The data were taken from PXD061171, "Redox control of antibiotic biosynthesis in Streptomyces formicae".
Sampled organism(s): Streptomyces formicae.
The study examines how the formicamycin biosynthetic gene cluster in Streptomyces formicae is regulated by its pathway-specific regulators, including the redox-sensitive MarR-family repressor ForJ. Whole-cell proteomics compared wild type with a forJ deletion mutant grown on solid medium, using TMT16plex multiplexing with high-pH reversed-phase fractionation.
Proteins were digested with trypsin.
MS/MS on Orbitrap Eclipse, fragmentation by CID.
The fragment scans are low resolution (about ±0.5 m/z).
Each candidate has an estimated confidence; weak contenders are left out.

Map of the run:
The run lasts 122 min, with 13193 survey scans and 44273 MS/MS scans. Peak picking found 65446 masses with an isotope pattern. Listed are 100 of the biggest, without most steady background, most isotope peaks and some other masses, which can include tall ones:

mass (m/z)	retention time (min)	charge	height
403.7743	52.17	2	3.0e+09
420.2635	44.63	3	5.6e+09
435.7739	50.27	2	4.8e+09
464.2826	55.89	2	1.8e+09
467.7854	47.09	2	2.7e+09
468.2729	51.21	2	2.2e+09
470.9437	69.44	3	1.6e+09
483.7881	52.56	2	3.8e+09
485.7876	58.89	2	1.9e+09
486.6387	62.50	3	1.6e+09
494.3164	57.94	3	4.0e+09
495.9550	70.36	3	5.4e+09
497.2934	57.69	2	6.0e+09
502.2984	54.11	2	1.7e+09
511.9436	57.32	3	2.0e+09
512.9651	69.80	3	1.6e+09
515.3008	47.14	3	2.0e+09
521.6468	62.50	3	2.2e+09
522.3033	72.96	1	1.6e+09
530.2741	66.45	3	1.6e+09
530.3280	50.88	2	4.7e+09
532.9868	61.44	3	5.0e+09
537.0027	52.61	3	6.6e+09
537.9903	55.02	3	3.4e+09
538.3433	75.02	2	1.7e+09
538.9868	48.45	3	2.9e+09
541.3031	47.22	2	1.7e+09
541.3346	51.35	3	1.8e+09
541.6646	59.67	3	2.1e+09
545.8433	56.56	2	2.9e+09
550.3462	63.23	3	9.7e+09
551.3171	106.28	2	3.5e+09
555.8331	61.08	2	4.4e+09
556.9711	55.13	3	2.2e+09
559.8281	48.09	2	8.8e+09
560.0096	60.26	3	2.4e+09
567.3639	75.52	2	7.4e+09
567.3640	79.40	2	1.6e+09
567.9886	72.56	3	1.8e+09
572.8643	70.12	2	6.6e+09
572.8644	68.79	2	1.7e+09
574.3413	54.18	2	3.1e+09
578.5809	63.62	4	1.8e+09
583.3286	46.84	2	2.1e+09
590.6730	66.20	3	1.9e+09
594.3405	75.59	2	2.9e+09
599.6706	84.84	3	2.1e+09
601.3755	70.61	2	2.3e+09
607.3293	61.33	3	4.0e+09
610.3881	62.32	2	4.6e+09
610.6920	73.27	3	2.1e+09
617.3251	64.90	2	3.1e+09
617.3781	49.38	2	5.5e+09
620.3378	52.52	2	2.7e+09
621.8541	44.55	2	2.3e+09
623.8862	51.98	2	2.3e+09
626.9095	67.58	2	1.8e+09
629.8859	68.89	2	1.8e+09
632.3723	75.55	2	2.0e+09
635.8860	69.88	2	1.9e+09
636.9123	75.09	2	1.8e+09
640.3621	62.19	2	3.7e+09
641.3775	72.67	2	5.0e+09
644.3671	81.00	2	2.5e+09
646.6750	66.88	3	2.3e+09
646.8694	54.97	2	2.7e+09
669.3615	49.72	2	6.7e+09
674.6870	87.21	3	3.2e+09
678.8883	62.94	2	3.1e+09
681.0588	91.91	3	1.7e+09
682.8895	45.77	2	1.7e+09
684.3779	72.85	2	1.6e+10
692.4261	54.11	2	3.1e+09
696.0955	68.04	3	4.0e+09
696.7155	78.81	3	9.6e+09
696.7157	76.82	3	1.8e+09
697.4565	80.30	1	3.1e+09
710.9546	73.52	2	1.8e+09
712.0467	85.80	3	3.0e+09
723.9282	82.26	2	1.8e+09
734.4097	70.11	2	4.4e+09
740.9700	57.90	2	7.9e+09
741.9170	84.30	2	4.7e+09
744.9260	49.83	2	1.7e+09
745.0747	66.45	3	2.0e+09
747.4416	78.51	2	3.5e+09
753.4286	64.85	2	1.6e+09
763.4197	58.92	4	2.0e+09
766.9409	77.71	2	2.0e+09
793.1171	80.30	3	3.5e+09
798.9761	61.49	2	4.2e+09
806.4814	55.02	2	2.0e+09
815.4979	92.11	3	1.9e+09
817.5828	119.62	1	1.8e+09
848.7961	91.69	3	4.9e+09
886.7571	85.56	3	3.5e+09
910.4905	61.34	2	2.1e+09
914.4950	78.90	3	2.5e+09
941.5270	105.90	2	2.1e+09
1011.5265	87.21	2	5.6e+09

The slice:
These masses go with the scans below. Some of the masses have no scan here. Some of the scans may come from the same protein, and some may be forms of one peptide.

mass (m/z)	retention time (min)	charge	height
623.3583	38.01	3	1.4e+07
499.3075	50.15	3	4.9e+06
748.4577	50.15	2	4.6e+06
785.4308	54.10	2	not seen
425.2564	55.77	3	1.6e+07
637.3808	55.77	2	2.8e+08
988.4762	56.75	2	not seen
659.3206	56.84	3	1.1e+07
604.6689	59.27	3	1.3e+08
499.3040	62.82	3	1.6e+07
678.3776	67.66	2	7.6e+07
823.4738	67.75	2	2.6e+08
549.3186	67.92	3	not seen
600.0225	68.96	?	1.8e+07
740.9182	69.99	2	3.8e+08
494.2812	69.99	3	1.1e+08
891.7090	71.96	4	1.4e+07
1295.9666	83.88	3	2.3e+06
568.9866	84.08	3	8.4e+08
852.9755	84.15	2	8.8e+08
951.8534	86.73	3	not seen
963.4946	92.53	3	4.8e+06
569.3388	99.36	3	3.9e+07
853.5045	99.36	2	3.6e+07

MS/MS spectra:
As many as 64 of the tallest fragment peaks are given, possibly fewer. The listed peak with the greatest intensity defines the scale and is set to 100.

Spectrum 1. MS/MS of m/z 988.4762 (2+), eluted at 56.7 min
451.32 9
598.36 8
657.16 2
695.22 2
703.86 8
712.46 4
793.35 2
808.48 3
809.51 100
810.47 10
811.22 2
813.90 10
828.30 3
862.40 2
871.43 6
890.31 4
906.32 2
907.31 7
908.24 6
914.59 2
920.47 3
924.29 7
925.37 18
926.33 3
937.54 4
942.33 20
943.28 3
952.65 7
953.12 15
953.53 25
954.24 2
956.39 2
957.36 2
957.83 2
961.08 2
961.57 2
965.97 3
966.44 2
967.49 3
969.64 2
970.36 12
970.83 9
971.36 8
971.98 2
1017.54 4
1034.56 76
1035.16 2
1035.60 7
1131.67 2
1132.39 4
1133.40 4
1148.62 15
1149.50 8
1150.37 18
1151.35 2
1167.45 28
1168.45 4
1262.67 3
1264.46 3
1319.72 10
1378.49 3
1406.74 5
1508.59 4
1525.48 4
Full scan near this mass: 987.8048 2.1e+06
Peaks accounted for: [(451.32, "y1+ +K[+304.2071]"), (598.36, "y2+ +F"), (712.46, "y3+ +N"), (809.51, "y4+ +P"), (937.54, "y5+ +Q"), (1034.56, "y6+ +P"), (1148.62, "y7+ +N"), (1262.67, "y8+ +N"), (1319.72, "y9+ +G"), (1406.74, "y10+ +S"), (703.86, "y10++"), (813.90, "y12++ +GY"), (871.43, "y13++ +D"), (657.16, "b6+"), (828.30, "b8+ +GN"), (942.33, "b9+ +N"), (1167.45, "b11+ +PQ"), (1264.46, "b12+ +P"), (1378.49, "b13+ +N"), (1525.48, "b14+ +F"), (920.47, "y5-NH3+"), (1017.54, "y6-NH3+"), (1131.67, "y7-NH3+"), (924.29, "b9-H2O+"), (925.37, "b9-NH3+"), (1150.37, "b11-NH3+"), (1508.59, "b14-NH3+"), (810.47, "y4+ isotope"), (926.33, "b9-NH3+ isotope"), (943.28, "b9+ isotope"), (1151.35, "b11-NH3+ isotope"), (1168.45, "b11+ isotope")]
Sequence: FSDGYSGNNPQPNFK[+304.2071] [near certain, 99%]

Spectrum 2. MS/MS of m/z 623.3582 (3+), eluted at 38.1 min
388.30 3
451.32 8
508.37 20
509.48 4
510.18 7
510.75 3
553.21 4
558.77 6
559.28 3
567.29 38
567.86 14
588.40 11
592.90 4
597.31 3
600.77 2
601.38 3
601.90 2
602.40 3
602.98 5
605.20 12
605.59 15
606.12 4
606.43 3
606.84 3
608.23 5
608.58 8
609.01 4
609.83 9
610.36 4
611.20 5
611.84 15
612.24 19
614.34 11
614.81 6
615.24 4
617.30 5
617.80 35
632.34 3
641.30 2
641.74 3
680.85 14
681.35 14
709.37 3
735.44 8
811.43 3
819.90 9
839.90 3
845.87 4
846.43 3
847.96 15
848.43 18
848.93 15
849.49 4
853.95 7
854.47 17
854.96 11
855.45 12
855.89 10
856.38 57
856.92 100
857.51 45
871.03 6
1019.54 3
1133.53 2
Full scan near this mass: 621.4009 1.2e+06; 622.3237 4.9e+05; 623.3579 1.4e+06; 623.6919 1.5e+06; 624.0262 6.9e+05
Peaks accounted for: [(451.32, "y1+ +K[+304.2071]"), (508.37, "y2+ +G"), (735.44, "y4+ +LN"), (1019.54, "b7+"), (1133.53, "b8+ +N"), (567.29, "b8++"), (681.35, "b10++ +LN"), (709.37, "b11++ +G"), (609.83, "y9-NH3++ or y9-H2O++"), (509.48, "y2+ isotope")]
Sequence: [+304.2071]-RTAGNTNNLNGK[+304.2071] [very likely, 90%]

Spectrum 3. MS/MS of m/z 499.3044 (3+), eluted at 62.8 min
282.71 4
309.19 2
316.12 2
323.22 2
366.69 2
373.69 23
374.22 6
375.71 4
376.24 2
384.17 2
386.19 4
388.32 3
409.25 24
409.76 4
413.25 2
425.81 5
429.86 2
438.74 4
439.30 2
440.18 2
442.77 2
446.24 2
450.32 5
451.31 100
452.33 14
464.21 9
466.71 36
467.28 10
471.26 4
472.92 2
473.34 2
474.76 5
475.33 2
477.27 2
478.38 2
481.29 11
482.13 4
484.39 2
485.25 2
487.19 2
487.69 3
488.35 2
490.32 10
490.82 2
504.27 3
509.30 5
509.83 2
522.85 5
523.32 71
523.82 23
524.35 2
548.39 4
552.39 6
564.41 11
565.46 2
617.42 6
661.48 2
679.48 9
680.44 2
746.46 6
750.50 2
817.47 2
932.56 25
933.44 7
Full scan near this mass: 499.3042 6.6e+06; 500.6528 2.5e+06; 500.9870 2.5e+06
Peaks accounted for: [(451.31, "y1+ +K[+304.2071]"), (564.41, "y2+ +I"), (679.48, "y3+ +D"), (750.50, "y4+ +A"), (375.71, "y4++"), (376.24, "b1+ +[+304.2071]-A"), (504.27, "b2+ +Q"), (617.42, "b3+ +I"), (746.46, "b4+ +E"), (373.69, "b4++"), (817.47, "b5+ +A"), (409.25, "b5++"), (932.56, "b6+ +D"), (466.71, "b6++"), (523.32, "b7++ +I"), (452.33, "y1+ isotope"), (565.46, "y2+ isotope"), (680.44, "y3+ isotope"), (933.44, "b6+ isotope")]
Sequence: [+304.2071]-AQIEADIK[+304.2071] [near certain, 99%]

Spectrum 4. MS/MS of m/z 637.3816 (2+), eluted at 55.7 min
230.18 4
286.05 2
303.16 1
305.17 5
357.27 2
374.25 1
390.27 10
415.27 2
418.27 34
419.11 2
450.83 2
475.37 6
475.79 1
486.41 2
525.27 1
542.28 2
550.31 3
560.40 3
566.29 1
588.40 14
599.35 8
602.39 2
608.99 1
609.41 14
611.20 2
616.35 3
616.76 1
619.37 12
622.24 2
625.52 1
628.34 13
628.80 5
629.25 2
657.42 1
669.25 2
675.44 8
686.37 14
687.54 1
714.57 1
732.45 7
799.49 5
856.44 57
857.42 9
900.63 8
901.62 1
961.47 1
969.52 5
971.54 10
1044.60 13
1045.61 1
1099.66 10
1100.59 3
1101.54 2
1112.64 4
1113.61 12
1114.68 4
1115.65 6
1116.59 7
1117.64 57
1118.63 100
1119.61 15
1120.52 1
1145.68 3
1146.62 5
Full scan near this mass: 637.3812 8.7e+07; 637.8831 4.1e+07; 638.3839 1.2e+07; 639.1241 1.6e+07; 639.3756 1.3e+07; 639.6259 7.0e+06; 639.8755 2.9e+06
Peaks accounted for: [(303.16, "y2+ +QR"), (374.25, "y3+ +A"), (599.35, "y6+ +GPA"), (686.37, "y7+ +S"), (799.49, "y8+ +L"), (856.44, "y9+ +G"), (418.27, "b1+ +[+304.2071]-I"), (475.37, "b2+ +G"), (588.40, "b3+ +L"), (675.44, "b4+ +S"), (732.45, "b5+ +G"), (900.63, "b7+ +PA"), (971.54, "b8+ +A"), (1099.66, "b9+ +Q"), (390.27, "a1+"), (560.40, "a3+"), (628.34, "prec-H2O++"), (419.11, "b1+ isotope"), (687.54, "y7+ isotope"), (857.42, "y9+ isotope"), (901.62, "b7+ isotope"), (1100.59, "b9+ isotope")]
Sequence: [+304.2071]-IGLSGPAAQR [near certain, 99%]

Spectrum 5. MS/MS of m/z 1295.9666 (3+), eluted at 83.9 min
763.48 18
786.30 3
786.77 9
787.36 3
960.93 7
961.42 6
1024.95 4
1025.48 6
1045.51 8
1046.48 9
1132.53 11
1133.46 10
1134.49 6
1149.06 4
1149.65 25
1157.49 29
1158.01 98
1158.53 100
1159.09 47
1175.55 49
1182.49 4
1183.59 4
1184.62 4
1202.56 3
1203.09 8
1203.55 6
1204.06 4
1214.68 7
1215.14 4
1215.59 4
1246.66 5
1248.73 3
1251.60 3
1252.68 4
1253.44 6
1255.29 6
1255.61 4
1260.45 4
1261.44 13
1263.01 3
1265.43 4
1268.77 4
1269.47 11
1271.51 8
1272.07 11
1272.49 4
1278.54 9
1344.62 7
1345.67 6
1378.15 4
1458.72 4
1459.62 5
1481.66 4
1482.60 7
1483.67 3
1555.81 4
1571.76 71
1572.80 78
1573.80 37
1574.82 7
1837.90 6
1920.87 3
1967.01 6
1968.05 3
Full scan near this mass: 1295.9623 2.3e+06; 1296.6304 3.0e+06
Peaks accounted for: [(763.48, "y7+"), (1045.51, "y10+ +PQG"), (1132.53, "y11+ +S"), (1481.66, "y13+ +WY"), (1024.95, "y18++"), (1158.01, "y21++ +PPA"), (1271.51, "y23++ +NI"), (961.42, "b6+"), (1246.66, "b9+ +DGL"), (1459.62, "b11+ +VN"), (1572.80, "b12+ +I"), (786.77, "b12++"), (1837.90, "b15+ +PPA"), (1967.01, "b16+ +E"), (1203.09, "b20++"), (1278.54, "y12-NH3+"), (1555.81, "b12-NH3+"), (1573.80, "b12+ isotope"), (1968.05, "b16+ isotope")]
Sequence: [+304.2071]-N[+0.9840]ESPNNDGLVNIPPAEPNNIWYSPQGGGVDYPR [long shot, 35%] or [+304.2071]-NESPNN[+0.9840]DGLVNIPPAEPNNIWYSPQGGGVDYPR [long shot, 30%] or [+304.2071]-NESPN[+0.9840]NDGLVNIPPAEPNNIWYSPQGGGVDYPR [long shot, 20%]

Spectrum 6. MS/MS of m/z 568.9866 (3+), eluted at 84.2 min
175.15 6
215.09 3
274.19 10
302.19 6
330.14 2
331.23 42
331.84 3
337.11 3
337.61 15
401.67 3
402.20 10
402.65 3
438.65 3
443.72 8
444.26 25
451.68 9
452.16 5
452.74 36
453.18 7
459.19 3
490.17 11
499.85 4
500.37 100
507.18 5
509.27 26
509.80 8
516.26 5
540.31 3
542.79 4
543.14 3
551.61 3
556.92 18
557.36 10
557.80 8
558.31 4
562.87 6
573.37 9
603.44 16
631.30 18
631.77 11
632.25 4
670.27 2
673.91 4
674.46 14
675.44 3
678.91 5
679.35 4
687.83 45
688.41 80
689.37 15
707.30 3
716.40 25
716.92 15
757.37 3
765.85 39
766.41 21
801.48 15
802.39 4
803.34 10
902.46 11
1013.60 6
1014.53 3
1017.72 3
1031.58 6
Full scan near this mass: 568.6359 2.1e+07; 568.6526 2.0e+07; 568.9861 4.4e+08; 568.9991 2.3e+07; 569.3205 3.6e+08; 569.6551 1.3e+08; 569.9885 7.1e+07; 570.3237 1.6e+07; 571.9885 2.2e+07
Peaks accounted for: [(175.15, "y1+ +R"), (274.19, "y2+ +V"), (331.23, "y3+ +G"), (444.26, "y4+ +I"), (573.37, "y5+ +E"), (688.41, "y6+ +D"), (801.48, "y7+ +L"), (902.46, "y8+ +T"), (451.68, "y8++"), (1031.58, "y9+ +E"), (516.26, "y9++"), (490.17, "b2+ +[+304.2071]-GQ"), (603.44, "b3+ +L"), (674.46, "b4+ +A"), (803.34, "b5+ +E"), (402.20, "b5++"), (452.74, "b6++ +T"), (1017.72, "b7+ +L"), (509.27, "b7++"), (631.30, "b9++ +DE"), (687.83, "b10++ +I"), (716.40, "b11++ +G"), (765.85, "b12++ +V"), (500.37, "b7-H2O++"), (678.91, "b10-H2O++"), (675.44, "b4+ isotope"), (689.37, "y6+ isotope"), (802.39, "y7+ isotope")]
Sequence: [+304.2071]-GQLAETLDEIGVR [near certain, 99%]

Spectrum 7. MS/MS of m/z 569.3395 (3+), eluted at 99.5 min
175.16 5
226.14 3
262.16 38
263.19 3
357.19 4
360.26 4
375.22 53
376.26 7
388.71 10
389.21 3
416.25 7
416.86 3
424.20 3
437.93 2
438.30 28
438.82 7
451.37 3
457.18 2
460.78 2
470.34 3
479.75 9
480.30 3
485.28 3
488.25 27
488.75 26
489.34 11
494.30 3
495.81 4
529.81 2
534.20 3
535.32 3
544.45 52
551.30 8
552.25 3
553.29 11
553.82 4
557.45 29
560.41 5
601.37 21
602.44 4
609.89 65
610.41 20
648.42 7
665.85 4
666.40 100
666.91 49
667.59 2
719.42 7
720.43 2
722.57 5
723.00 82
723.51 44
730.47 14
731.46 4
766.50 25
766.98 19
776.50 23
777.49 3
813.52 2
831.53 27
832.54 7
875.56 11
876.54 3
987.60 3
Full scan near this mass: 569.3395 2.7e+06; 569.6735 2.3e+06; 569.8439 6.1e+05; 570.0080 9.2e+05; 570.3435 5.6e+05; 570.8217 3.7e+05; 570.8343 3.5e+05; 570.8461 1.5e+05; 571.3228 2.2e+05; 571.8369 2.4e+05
Peaks accounted for: [(175.16, "y1+ +R"), (262.16, "y2+ +S"), (375.22, "y3+ +L"), (488.25, "y4+ +L"), (601.37, "y5+ +L"), (730.47, "y6+ +E"), (831.53, "y7+ +T"), (416.25, "y7++"), (987.60, "y9+ +GV"), (494.30, "y9++"), (529.81, "y10++ +A"), (535.32, "b2+ +[+304.2071]-TE"), (648.42, "b3+ +L"), (719.42, "b4+ +A"), (776.50, "b5+ +G"), (388.71, "b5++"), (875.56, "b6+ +V"), (438.30, "b6++"), (488.75, "b7++ +T"), (553.29, "b8++ +E"), (609.89, "b9++ +L"), (666.40, "b10++ +L"), (723.00, "b11++ +L"), (766.50, "b12++ +S"), (470.34, "y4-H2O+"), (813.52, "y7-H2O+"), (479.75, "b7-H2O++"), (544.45, "b8-H2O++"), (376.26, "y3+ isotope"), (602.44, "y5+ isotope"), (720.43, "b4+ isotope"), (731.46, "y6+ isotope"), (777.49, "b5+ isotope"), (832.54, "y7+ isotope"), (876.54, "b6+ isotope")]
Sequence: [+304.2071]-TELAGVTELLLSR [near certain, 99%]

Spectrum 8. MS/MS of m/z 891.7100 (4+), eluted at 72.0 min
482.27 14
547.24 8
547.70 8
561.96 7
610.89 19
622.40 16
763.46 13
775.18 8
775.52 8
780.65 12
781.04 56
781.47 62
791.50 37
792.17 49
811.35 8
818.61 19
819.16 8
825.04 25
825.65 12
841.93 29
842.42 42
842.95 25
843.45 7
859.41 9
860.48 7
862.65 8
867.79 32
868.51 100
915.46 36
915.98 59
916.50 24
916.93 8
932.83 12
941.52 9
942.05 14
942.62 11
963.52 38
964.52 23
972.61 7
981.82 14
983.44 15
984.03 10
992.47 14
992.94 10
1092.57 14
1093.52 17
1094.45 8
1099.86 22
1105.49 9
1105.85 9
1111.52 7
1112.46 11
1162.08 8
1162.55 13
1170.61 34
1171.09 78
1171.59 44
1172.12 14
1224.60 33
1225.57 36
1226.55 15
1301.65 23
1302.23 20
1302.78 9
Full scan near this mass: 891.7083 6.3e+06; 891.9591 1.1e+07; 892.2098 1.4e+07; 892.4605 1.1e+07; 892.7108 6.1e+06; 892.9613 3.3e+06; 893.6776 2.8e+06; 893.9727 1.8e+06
Peaks accounted for: [(622.40, "y4+"), (963.52, "y7+ +PDE"), (482.27, "y7++"), (1092.57, "y8+ +E"), (791.50, "y10++ +GK[+304.2071]"), (841.93, "y11++ +T"), (915.46, "y12++ +F"), (1171.09, "y17++"), (781.04, "y17+++"), (818.61, "y18+++ +L"), (1105.49, "y26+++"), (1111.52, "b10+"), (1224.60, "b11+ +L"), (811.35, "b15++"), (941.52, "b17++ +LF"), (825.04, "b20+++ +TGK[+304.2071]"), (1301.65, "b21++ +E"), (981.82, "b24+++ +PDE"), (1093.52, "b10-H2O+"), (867.79, "b16++ or b21+++"), (992.47, "b9-H2O+ or b18++"), (964.52, "y7+ isotope"), (1094.45, "b10-H2O+ isotope")]
Sequence: IHPEPDGTYTLPEGNLFTGK[+304.2071]EPDEGGGK[+304.2071] [very likely, 90%]

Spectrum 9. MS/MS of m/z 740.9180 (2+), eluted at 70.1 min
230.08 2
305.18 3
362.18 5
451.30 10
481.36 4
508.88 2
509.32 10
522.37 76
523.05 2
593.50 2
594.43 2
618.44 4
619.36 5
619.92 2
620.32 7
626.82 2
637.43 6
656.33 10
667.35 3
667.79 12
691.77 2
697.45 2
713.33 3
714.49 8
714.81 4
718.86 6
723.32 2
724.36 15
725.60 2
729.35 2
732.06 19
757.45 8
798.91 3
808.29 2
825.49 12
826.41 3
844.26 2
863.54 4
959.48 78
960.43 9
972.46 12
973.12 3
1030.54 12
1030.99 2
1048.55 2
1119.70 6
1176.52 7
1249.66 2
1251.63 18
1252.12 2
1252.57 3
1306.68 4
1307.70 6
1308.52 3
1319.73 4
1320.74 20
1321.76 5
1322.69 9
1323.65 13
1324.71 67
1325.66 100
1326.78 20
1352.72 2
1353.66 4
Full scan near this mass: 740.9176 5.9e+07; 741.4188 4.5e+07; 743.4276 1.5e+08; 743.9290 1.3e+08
Peaks accounted for: [(451.30, "y1+ +K[+304.2071]"), (522.37, "y2+ +A"), (637.43, "y3+ +D"), (724.36, "y4+ +S"), (825.49, "y5+ +T"), (972.46, "y6+ +F"), (1119.70, "y7+ +F"), (362.18, "b1+ +[+304.2071]-G"), (509.32, "b2+ +F"), (656.33, "b3+ +F"), (757.45, "b4+ +T"), (959.48, "b6+ +SD"), (1030.54, "b7+ +A"), (619.36, "y3-H2O+"), (620.32, "y3-NH3+"), (481.36, "a2+"), (732.06, "prec-H2O++"), (960.43, "b6+ isotope")]
Sequence: [+304.2071]-GFFTSDAK[+304.2071] [near certain, 99%]

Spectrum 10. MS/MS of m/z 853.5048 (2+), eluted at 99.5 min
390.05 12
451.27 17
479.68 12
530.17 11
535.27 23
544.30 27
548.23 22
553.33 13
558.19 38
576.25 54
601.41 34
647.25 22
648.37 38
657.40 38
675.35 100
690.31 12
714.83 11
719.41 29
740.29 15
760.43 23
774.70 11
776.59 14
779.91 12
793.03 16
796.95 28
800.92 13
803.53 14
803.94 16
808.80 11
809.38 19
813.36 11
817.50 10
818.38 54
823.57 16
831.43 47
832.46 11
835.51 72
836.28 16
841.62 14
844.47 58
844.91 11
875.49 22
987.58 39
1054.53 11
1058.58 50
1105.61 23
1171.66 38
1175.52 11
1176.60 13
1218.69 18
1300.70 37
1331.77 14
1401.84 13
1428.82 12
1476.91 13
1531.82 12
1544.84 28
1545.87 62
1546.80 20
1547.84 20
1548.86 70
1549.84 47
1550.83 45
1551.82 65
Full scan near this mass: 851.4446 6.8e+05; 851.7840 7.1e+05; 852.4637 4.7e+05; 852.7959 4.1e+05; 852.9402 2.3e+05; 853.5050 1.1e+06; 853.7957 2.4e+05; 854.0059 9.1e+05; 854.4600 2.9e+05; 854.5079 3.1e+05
Same neutral mass as scan 7, at another charge and at about the same time. The peaks in common include scan 7's b2+, b3+, b4+, b6+, y5+, y7+ and y9+.
Peaks accounted for: [(601.41, "y5+"), (831.43, "y7+ +TE"), (987.58, "y9+ +GV"), (1058.58, "y10+ +A"), (1171.66, "y11+ +L"), (1300.70, "y12+ +E"), (535.27, "b2+ +[+304.2071]-TE"), (648.37, "b3+ +L"), (719.41, "b4+ +A"), (875.49, "b6+ +GV"), (1105.61, "b8+ +TE"), (1218.69, "b9+ +L"), (1331.77, "b10+ +L"), (1531.82, "b12+ +LS"), (844.47, "prec-H2O++"), (832.46, "y7+ isotope")]
Sequence: [+304.2071]-TELAGVTELLLSR [near certain, 99%]

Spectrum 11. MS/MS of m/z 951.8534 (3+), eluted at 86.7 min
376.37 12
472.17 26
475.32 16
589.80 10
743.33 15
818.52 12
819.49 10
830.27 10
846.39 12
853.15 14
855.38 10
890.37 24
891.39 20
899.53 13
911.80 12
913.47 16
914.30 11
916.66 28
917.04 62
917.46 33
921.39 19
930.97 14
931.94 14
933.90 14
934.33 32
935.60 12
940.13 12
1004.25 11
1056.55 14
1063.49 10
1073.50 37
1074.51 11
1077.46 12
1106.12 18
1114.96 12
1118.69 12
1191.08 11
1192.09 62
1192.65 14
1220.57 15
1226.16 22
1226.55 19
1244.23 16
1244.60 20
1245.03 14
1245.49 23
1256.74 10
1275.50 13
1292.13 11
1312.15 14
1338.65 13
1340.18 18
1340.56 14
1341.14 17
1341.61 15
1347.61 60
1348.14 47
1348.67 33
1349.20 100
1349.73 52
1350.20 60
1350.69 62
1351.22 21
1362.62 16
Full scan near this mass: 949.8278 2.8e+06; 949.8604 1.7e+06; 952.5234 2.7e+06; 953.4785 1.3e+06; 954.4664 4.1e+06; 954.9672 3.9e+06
Peaks accounted for: [(472.17, "y4+"), (743.33, "y7+ +VGD"), (1347.61, "y12+"), (890.37, "y13++ +K[+304.2071]"), (1077.46, "y16++ +EDE"), (475.32, "b2+ +[+304.2071]-VA"), (1106.12, "b14++"), (1192.09, "b16++ +GD"), (1292.13, "b18++ +EA"), (1340.18, "b19++ +P"), (855.38, "y8-NH3+"), (1056.55, "b7-H2O+ or b13++")]
Sequence: [+304.2071]-VALIEDEK[+304.2071]QFSIEVGDEAPR [likely, 75%]

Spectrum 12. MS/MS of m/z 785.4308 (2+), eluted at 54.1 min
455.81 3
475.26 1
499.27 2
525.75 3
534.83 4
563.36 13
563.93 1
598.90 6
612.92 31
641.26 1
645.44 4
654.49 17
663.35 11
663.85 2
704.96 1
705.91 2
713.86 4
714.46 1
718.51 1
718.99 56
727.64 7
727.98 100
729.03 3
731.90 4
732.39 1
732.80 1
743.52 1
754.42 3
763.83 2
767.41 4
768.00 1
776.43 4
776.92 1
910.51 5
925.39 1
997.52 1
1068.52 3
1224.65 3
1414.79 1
Peaks accounted for: [(645.44, "b4+"), (910.51, "b6+ +HQ"), (455.81, "b6++"), (997.52, "b7+ +S"), (1068.52, "b8+ +A"), (534.83, "b8++"), (563.36, "b9++ +G"), (1224.65, "b10+ +V"), (612.92, "b10++"), (663.35, "b11++ +T"), (727.98, "b12++ +E"), (654.49, "b11-H2O++"), (718.99, "b12-H2O++"), (754.42, "a5+"), (776.43, "prec-H2O++")]
Sequence: [+304.2071]-AVGLHQSAGVTEP [near certain, 99%]

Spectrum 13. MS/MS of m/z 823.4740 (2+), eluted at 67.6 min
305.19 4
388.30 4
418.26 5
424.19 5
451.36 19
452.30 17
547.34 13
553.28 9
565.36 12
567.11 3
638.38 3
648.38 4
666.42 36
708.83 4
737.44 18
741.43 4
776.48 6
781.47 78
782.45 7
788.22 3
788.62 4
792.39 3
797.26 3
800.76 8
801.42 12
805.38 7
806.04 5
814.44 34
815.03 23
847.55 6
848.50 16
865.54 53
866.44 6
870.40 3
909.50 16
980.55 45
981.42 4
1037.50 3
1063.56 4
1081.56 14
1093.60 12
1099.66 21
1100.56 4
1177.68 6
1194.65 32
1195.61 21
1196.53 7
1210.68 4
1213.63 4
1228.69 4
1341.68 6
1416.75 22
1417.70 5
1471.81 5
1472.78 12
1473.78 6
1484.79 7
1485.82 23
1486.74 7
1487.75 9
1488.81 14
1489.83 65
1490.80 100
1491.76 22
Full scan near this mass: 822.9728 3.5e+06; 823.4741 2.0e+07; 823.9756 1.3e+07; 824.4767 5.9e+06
Peaks accounted for: [(451.36, "y1+ +K[+304.2071]"), (565.36, "y2+ +N"), (737.44, "y4+ +AT"), (865.54, "y5+ +Q"), (980.55, "y6+ +D"), (1093.60, "y7+ +L"), (1194.65, "y8+ +T"), (452.30, "b1+ +[+304.2071]-F"), (553.28, "b2+ +T"), (781.47, "b4+ +LD"), (909.50, "b5+ +Q"), (1081.56, "b7+ +AT"), (847.55, "y5-H2O+"), (848.50, "y5-NH3+"), (1063.56, "b7-H2O+"), (638.38, "a3+"), (547.34, "y2-H2O+ or y7++"), (666.42, "y3+ or b3+"), (814.44, "prec-H2O++"), (782.45, "b4+ isotope"), (866.44, "y5+ isotope"), (981.42, "y6+ isotope")]
Sequence: [+304.2071]-FTLDQATNK[+304.2071] [near certain, 99%]

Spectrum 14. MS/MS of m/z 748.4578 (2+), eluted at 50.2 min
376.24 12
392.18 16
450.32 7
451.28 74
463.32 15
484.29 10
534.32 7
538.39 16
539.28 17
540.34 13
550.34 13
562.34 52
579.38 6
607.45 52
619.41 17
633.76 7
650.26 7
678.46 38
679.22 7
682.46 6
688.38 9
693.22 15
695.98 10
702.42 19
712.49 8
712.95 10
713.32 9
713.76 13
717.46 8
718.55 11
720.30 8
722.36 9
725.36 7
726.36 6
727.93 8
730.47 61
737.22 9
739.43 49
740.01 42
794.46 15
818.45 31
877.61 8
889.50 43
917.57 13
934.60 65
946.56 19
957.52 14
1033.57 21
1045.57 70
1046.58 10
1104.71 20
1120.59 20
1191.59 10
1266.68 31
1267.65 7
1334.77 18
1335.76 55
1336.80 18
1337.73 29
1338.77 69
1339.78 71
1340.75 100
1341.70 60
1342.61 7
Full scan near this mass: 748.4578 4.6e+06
Peaks accounted for: [(451.28, "y1+ +K[+304.2071]"), (550.34, "y2+ +V"), (607.45, "y3+ +G"), (678.46, "y4+ +A"), (877.61, "y6+ +QA"), (934.60, "y7+ +G"), (1033.57, "y8+ +V"), (1104.71, "y9+ +A"), (392.18, "b1+ +[+304.2071]-S"), (463.32, "b2+ +A"), (562.34, "b3+ +V"), (619.41, "b4+ +G"), (818.45, "b6+ +QA"), (889.50, "b7+ +A"), (946.56, "b8+ +G"), (1045.57, "b9+ +V"), (917.57, "y7-NH3+"), (534.32, "a3+"), (739.43, "prec-H2O++"), (1046.58, "b9+ isotope")]
Sequence: [+304.2071]-SAVGQAAGVK[+304.2071] [near certain, 99%]

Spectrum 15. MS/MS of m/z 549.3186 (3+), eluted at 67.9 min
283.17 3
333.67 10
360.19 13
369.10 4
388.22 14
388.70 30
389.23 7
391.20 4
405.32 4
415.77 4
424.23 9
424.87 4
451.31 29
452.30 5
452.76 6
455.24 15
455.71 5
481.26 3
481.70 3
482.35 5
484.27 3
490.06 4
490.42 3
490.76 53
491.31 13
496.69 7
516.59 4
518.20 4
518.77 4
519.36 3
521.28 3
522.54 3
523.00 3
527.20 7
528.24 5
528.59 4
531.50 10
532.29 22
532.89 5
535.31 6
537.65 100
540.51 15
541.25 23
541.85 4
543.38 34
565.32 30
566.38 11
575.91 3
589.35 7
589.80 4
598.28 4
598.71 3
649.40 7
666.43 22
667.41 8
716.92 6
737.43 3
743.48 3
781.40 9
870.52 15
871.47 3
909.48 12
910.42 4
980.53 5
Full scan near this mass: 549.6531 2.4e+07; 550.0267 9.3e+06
The same neutral mass as scan 13, at another charge and at about the same time. Shared peaks include scan 13's b4+, b5+, y1+, y2+ and y4+.
Peaks accounted for: [(451.31, "y1+ +K[+304.2071]"), (565.32, "y2+ +N"), (737.43, "y4+ +AT"), (781.40, "b4+"), (391.20, "b4++"), (909.48, "b5+ +Q"), (455.24, "b5++"), (541.25, "b7++ +AT"), (360.19, "y4-H2O++"), (535.31, "b2-H2O+"), (532.29, "b7-H2O++"), (424.23, "a1+"), (333.67, "y3++ or b3++"), (490.76, "y6++ or b6++"), (666.43, "y3+ or b3+"), (543.38, "prec-H2O+++"), (566.38, "y2+ isotope"), (910.42, "b5+ isotope")]
Sequence: [+304.2071]-FTLDQATNK[+304.2071] [near certain, 99%]

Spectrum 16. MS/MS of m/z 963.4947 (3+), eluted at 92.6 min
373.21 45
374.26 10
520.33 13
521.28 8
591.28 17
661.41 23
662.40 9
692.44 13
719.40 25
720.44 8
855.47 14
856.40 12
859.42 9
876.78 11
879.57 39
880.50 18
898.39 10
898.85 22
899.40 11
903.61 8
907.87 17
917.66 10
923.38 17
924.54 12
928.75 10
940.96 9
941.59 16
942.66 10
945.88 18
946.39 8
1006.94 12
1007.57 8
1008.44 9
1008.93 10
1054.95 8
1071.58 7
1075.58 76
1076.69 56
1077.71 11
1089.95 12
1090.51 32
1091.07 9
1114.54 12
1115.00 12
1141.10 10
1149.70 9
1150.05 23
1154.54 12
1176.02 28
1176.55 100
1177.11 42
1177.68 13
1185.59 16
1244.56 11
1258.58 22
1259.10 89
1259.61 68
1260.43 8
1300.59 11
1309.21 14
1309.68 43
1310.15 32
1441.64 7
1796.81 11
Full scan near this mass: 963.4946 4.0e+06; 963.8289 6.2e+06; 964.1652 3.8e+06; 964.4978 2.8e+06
Peaks accounted for: [(373.21, "y3+ +TPR"), (520.33, "y4+ +F"), (591.28, "y5+ +A"), (692.44, "y6+ +T"), (855.47, "y7+ +Y"), (907.87, "y17++"), (719.40, "b4+"), (879.57, "b5+ +C[+57.0215]"), (1075.58, "b7+ +PV"), (1259.61, "b9+ +PS"), (923.38, "b15++"), (1150.05, "b19++"), (1185.59, "b20++ +A"), (1259.10, "b21++ +F"), (1309.21, "b22++ +T"), (1796.81, "y17-NH3+"), (898.39, "y17-H2O++"), (1008.44, "b17-H2O++"), (1090.51, "b18-H2O++"), (1176.55, "b20-H2O++"), (1154.54, "y10-H2O+ or b8-H2O+"), (374.26, "y3+ isotope"), (720.44, "b4+ isotope"), (880.50, "b5+ isotope"), (1076.69, "b7+ isotope"), (1260.43, "b9+ isotope")]
Sequence: [+304.2071]-TSLLC[+57.0215]PVPSASDLAETSYTAFTPR [very likely, 90%]

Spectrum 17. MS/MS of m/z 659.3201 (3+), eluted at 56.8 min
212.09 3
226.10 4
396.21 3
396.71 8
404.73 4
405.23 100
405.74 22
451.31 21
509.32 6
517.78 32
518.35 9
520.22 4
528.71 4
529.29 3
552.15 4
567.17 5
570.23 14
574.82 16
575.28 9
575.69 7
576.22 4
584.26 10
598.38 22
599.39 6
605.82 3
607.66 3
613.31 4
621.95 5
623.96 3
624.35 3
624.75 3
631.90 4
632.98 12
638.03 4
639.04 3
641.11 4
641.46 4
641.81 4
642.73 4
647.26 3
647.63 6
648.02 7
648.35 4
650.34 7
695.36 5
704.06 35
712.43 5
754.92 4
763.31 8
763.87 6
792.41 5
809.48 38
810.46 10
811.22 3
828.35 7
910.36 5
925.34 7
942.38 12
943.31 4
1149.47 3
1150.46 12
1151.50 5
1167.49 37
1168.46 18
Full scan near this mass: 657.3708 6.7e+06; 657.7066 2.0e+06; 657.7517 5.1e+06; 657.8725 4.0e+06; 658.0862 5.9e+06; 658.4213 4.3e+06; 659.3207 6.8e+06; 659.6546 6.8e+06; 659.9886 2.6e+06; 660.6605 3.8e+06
The same neutral mass as scan 1, in a different charge state and at about the same time. Recurring here: that scan's b8+, b9+, b11+, y1+, y2+, y3+, y4+ and y10++.
Peaks accounted for: [(451.31, "y1+ +K[+304.2071]"), (598.38, "y2+ +F"), (712.43, "y3+ +N"), (809.48, "y4+ +P"), (405.23, "y4++"), (517.78, "y6++ +PQ"), (574.82, "y7++ +N"), (631.90, "y8++ +N"), (704.06, "y10++ +SG"), (570.23, "b5+"), (828.35, "b8+ +SGN"), (942.38, "b9+ +N"), (520.22, "b10++ +P"), (1167.49, "b11+ +Q"), (584.26, "b11++"), (632.98, "b12++ +P"), (763.31, "b14++ +NF"), (925.34, "b9-NH3+"), (1149.47, "b11-H2O+"), (1150.46, "b11-NH3+"), (599.39, "y2+ isotope"), (810.46, "y4+ isotope"), (943.31, "b9+ isotope"), (1151.50, "b11-NH3+ isotope"), (1168.46, "b11+ isotope")]
Sequence: FSDGYSGNNPQPNFK[+304.2071] [near certain, 99%]

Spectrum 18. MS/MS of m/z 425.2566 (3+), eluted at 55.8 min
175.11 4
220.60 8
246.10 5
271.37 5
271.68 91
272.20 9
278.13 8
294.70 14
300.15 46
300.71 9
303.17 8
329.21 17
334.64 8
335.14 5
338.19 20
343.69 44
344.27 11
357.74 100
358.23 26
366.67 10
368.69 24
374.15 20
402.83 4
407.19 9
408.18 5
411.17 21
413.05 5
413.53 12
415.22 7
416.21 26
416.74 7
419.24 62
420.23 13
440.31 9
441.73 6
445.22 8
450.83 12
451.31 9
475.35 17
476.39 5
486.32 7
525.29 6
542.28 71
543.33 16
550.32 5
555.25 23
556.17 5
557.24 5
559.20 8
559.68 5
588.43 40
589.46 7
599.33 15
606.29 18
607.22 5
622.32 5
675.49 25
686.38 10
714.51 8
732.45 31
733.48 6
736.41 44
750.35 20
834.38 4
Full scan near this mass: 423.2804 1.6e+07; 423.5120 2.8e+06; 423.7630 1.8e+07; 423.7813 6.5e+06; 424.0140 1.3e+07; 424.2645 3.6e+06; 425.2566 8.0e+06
The same neutral mass as scan 4, at another charge and at about the same time. The peaks in common include that scan's b2+, b3+, b4+, b5+, y2+, y3+, y6+ and y7+.
Peaks accounted for: [(175.11, "y1+ +R"), (303.17, "y2+ +Q"), (374.15, "y3+ +A"), (445.22, "y4+ +A"), (542.28, "y5+ +P"), (271.68, "y5++"), (599.33, "y6+ +G"), (300.15, "y6++"), (686.38, "y7+ +S"), (343.69, "y7++"), (475.35, "b2+ +[+304.2071]-IG"), (588.43, "b3+ +L"), (675.49, "b4+ +S"), (732.45, "b5+ +G"), (366.67, "b5++"), (450.83, "b7++ +PA"), (486.32, "b8++ +A"), (550.32, "b9++ +Q"), (525.29, "y5-NH3+"), (714.51, "b5-H2O+"), (357.74, "b5-H2O++"), (419.24, "prec-H2O+++"), (476.39, "b2+ isotope"), (543.33, "y5+ isotope"), (589.46, "b3+ isotope"), (733.48, "b5+ isotope")]
Sequence: [+304.2071]-IGLSGPAAQR [near certain, 99%]

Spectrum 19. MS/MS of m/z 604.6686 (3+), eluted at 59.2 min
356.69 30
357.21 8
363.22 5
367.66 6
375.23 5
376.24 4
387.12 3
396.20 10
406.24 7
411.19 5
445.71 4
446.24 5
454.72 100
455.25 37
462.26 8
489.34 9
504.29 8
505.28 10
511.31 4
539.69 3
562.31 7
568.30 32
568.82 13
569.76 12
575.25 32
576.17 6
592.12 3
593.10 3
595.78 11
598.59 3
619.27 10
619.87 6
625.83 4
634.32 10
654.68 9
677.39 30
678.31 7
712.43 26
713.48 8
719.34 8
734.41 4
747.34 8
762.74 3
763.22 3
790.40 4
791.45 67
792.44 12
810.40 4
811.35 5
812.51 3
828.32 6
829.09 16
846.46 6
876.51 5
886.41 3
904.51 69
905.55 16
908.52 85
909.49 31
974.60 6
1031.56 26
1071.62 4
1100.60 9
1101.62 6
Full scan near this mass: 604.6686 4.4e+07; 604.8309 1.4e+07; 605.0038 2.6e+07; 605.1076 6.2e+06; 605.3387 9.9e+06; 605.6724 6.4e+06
Peaks accounted for: [(375.23, "y3+ +SLR"), (504.29, "y4+ +E"), (575.25, "y5+ +A"), (712.43, "y6+ +H"), (356.69, "y6++"), (811.35, "y7+ +V"), (908.52, "y8+ +P"), (454.72, "y8++"), (511.31, "y9++ +L"), (568.30, "y11++ +GG"), (625.83, "y12++ +N[+0.9840]"), (505.28, "b2+ +[+304.2071]-TV"), (562.31, "b3+ +G"), (677.39, "b4+ +N[+0.9840]"), (734.41, "b5+ +G"), (791.45, "b6+ +G"), (396.20, "b6++"), (904.51, "b7+ +L"), (1100.60, "b9+ +PV"), (619.27, "b10++ +H"), (654.68, "y13++ or b11++"), (576.17, "y5+ isotope"), (678.31, "b4+ isotope"), (713.48, "y6+ isotope"), (792.44, "b6+ isotope"), (812.51, "y7+ isotope"), (905.55, "b7+ isotope"), (909.49, "y8+ isotope"), (1101.62, "b9+ isotope")]
Sequence: [+304.2071]-TVGN[+0.9840]GGLPVHAESLR [near certain, 99%]

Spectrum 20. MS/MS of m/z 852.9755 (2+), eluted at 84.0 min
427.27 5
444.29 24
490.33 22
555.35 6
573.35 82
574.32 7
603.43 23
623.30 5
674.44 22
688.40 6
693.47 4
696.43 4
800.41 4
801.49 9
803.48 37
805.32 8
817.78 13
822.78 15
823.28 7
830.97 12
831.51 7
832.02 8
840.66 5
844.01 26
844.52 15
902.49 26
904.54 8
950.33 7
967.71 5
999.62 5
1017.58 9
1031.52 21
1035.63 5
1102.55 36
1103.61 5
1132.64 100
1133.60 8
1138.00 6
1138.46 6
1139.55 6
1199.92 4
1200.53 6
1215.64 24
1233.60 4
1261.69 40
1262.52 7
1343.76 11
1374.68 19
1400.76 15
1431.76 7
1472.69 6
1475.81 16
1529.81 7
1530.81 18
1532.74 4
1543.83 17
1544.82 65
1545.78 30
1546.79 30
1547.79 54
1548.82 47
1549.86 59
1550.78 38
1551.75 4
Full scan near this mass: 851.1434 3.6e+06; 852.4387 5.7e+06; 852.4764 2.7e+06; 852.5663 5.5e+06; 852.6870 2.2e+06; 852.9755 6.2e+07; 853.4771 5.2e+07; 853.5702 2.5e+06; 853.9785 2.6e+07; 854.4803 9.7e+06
The same neutral mass as scan 6, at another charge and at about the same time. Shared peaks include that scan's b5+, b7+, y4+, y5+, y6+, y7+, y8+ and y9+.
Peaks accounted for: [(444.29, "y4+"), (573.35, "y5+ +E"), (688.40, "y6+ +D"), (801.49, "y7+ +L"), (902.49, "y8+ +T"), (1031.52, "y9+ +E"), (1102.55, "y10+ +A"), (1215.64, "y11+ +L"), (1343.76, "y12+ +Q"), (490.33, "b2+ +[+304.2071]-GQ"), (603.43, "b3+ +L"), (674.44, "b4+ +A"), (803.48, "b5+ +E"), (904.54, "b6+ +T"), (1017.58, "b7+ +L"), (1132.64, "b8+ +D"), (1261.69, "b9+ +E"), (1374.68, "b10+ +I"), (1431.76, "b11+ +G"), (1530.81, "b12+ +V"), (427.27, "y4-NH3+"), (555.35, "y5-H2O+"), (999.62, "b7-H2O+"), (1233.60, "a9+"), (844.01, "prec-H2O++"), (574.32, "y5+ isotope"), (1103.61, "y10+ isotope"), (1133.60, "b8+ isotope"), (1262.52, "b9+ isotope")]
Sequence: [+304.2071]-GQLAETLDEIGVR [near certain, 99%]

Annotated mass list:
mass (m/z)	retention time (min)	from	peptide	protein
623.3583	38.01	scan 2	[+304.2071]-RTAGNTNNLNGK[+304.2071]	Cytochrome (A0A291QK38)
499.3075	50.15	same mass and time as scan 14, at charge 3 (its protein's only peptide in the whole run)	[+304.2071]-SAVGQAAGVK[+304.2071]	rbfA (rests on one peptide)
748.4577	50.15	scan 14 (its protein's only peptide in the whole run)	[+304.2071]-SAVGQAAGVK[+304.2071]	rbfA (rests on one peptide)
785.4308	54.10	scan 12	[+304.2071]-AVGLHQSAGVTEP	Serine-protein kinase RsbW (A0A291QCE6)
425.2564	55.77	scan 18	[+304.2071]-IGLSGPAAQR	Cytochrome (A0A291QK38)
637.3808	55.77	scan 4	[+304.2071]-IGLSGPAAQR	Cytochrome (A0A291QK38)
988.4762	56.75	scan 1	FSDGYSGNNPQPNFK[+304.2071]	Cytochrome (A0A291QK38)
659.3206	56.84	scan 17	FSDGYSGNNPQPNFK[+304.2071]	Cytochrome (A0A291QK38)
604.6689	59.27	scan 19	[+304.2071]-TVGN[+0.9840]GGLPVHAESLR	Cytochrome (A0A291QK38)
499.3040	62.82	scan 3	[+304.2071]-AQIEADIK[+304.2071]	Cytoplasmic membrane protein FsxA (A0A291Q8U8)
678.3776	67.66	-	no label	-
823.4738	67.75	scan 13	[+304.2071]-FTLDQATNK[+304.2071]	Cytochrome (A0A291QK38)
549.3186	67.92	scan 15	[+304.2071]-FTLDQATNK[+304.2071]	Cytochrome (A0A291QK38)
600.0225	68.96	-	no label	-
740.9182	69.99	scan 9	[+304.2071]-GFFTSDAK[+304.2071]	Cytochrome (A0A291QK38)
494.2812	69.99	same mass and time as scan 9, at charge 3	[+304.2071]-GFFTSDAK[+304.2071]	Cytochrome (A0A291QK38)
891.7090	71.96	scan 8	IHPEPDGTYTLPEGNLFTGK[+304.2071]EPDEGGGK[+304.2071]	Cytochrome (A0A291QK38)
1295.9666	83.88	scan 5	[+304.2071]-N[+0.9840]ESPNNDGLVNIPPAEPNNIWYSPQGGGVDYPR (uncertain)	Cytochrome (A0A291QK38)
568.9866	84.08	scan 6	[+304.2071]-GQLAETLDEIGVR	Cytoplasmic membrane protein FsxA (A0A291Q8U8)
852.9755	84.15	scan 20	[+304.2071]-GQLAETLDEIGVR	Cytoplasmic membrane protein FsxA (A0A291Q8U8)
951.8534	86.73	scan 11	[+304.2071]-VALIEDEK[+304.2071]QFSIEVGDEAPR (uncertain)	Serine-protein kinase RsbW (A0A291QCE6), if the peptide is right
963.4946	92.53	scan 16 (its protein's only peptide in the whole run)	[+304.2071]-TSLLC[+57.0215]PVPSASDLAETSYTAFTPR	Secreted protein (A0A291Q9R2) (rests on one peptide)
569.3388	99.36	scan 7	[+304.2071]-TELAGVTELLLSR	apt
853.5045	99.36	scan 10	[+304.2071]-TELAGVTELLLSR	apt

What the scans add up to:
- Scans 1, 2, 4, 5, 8, 9, 13, 15, 17, 18 and 19: 8 peptides of Cytochrome (KY5_7053c, A0A291QK38). These scans cover residues 40-49, 386-394, 440-454, 463-474, 478-505, 597-629, 703-717 and 749-756 of its 781 residues.
- Scans 3, 6 and 20: 2 peptides of Cytoplasmic membrane protein FsxA (KY5_3034c, A0A291Q8U8). These scans cover residues 10-17 and 21-33 of its 108 residues.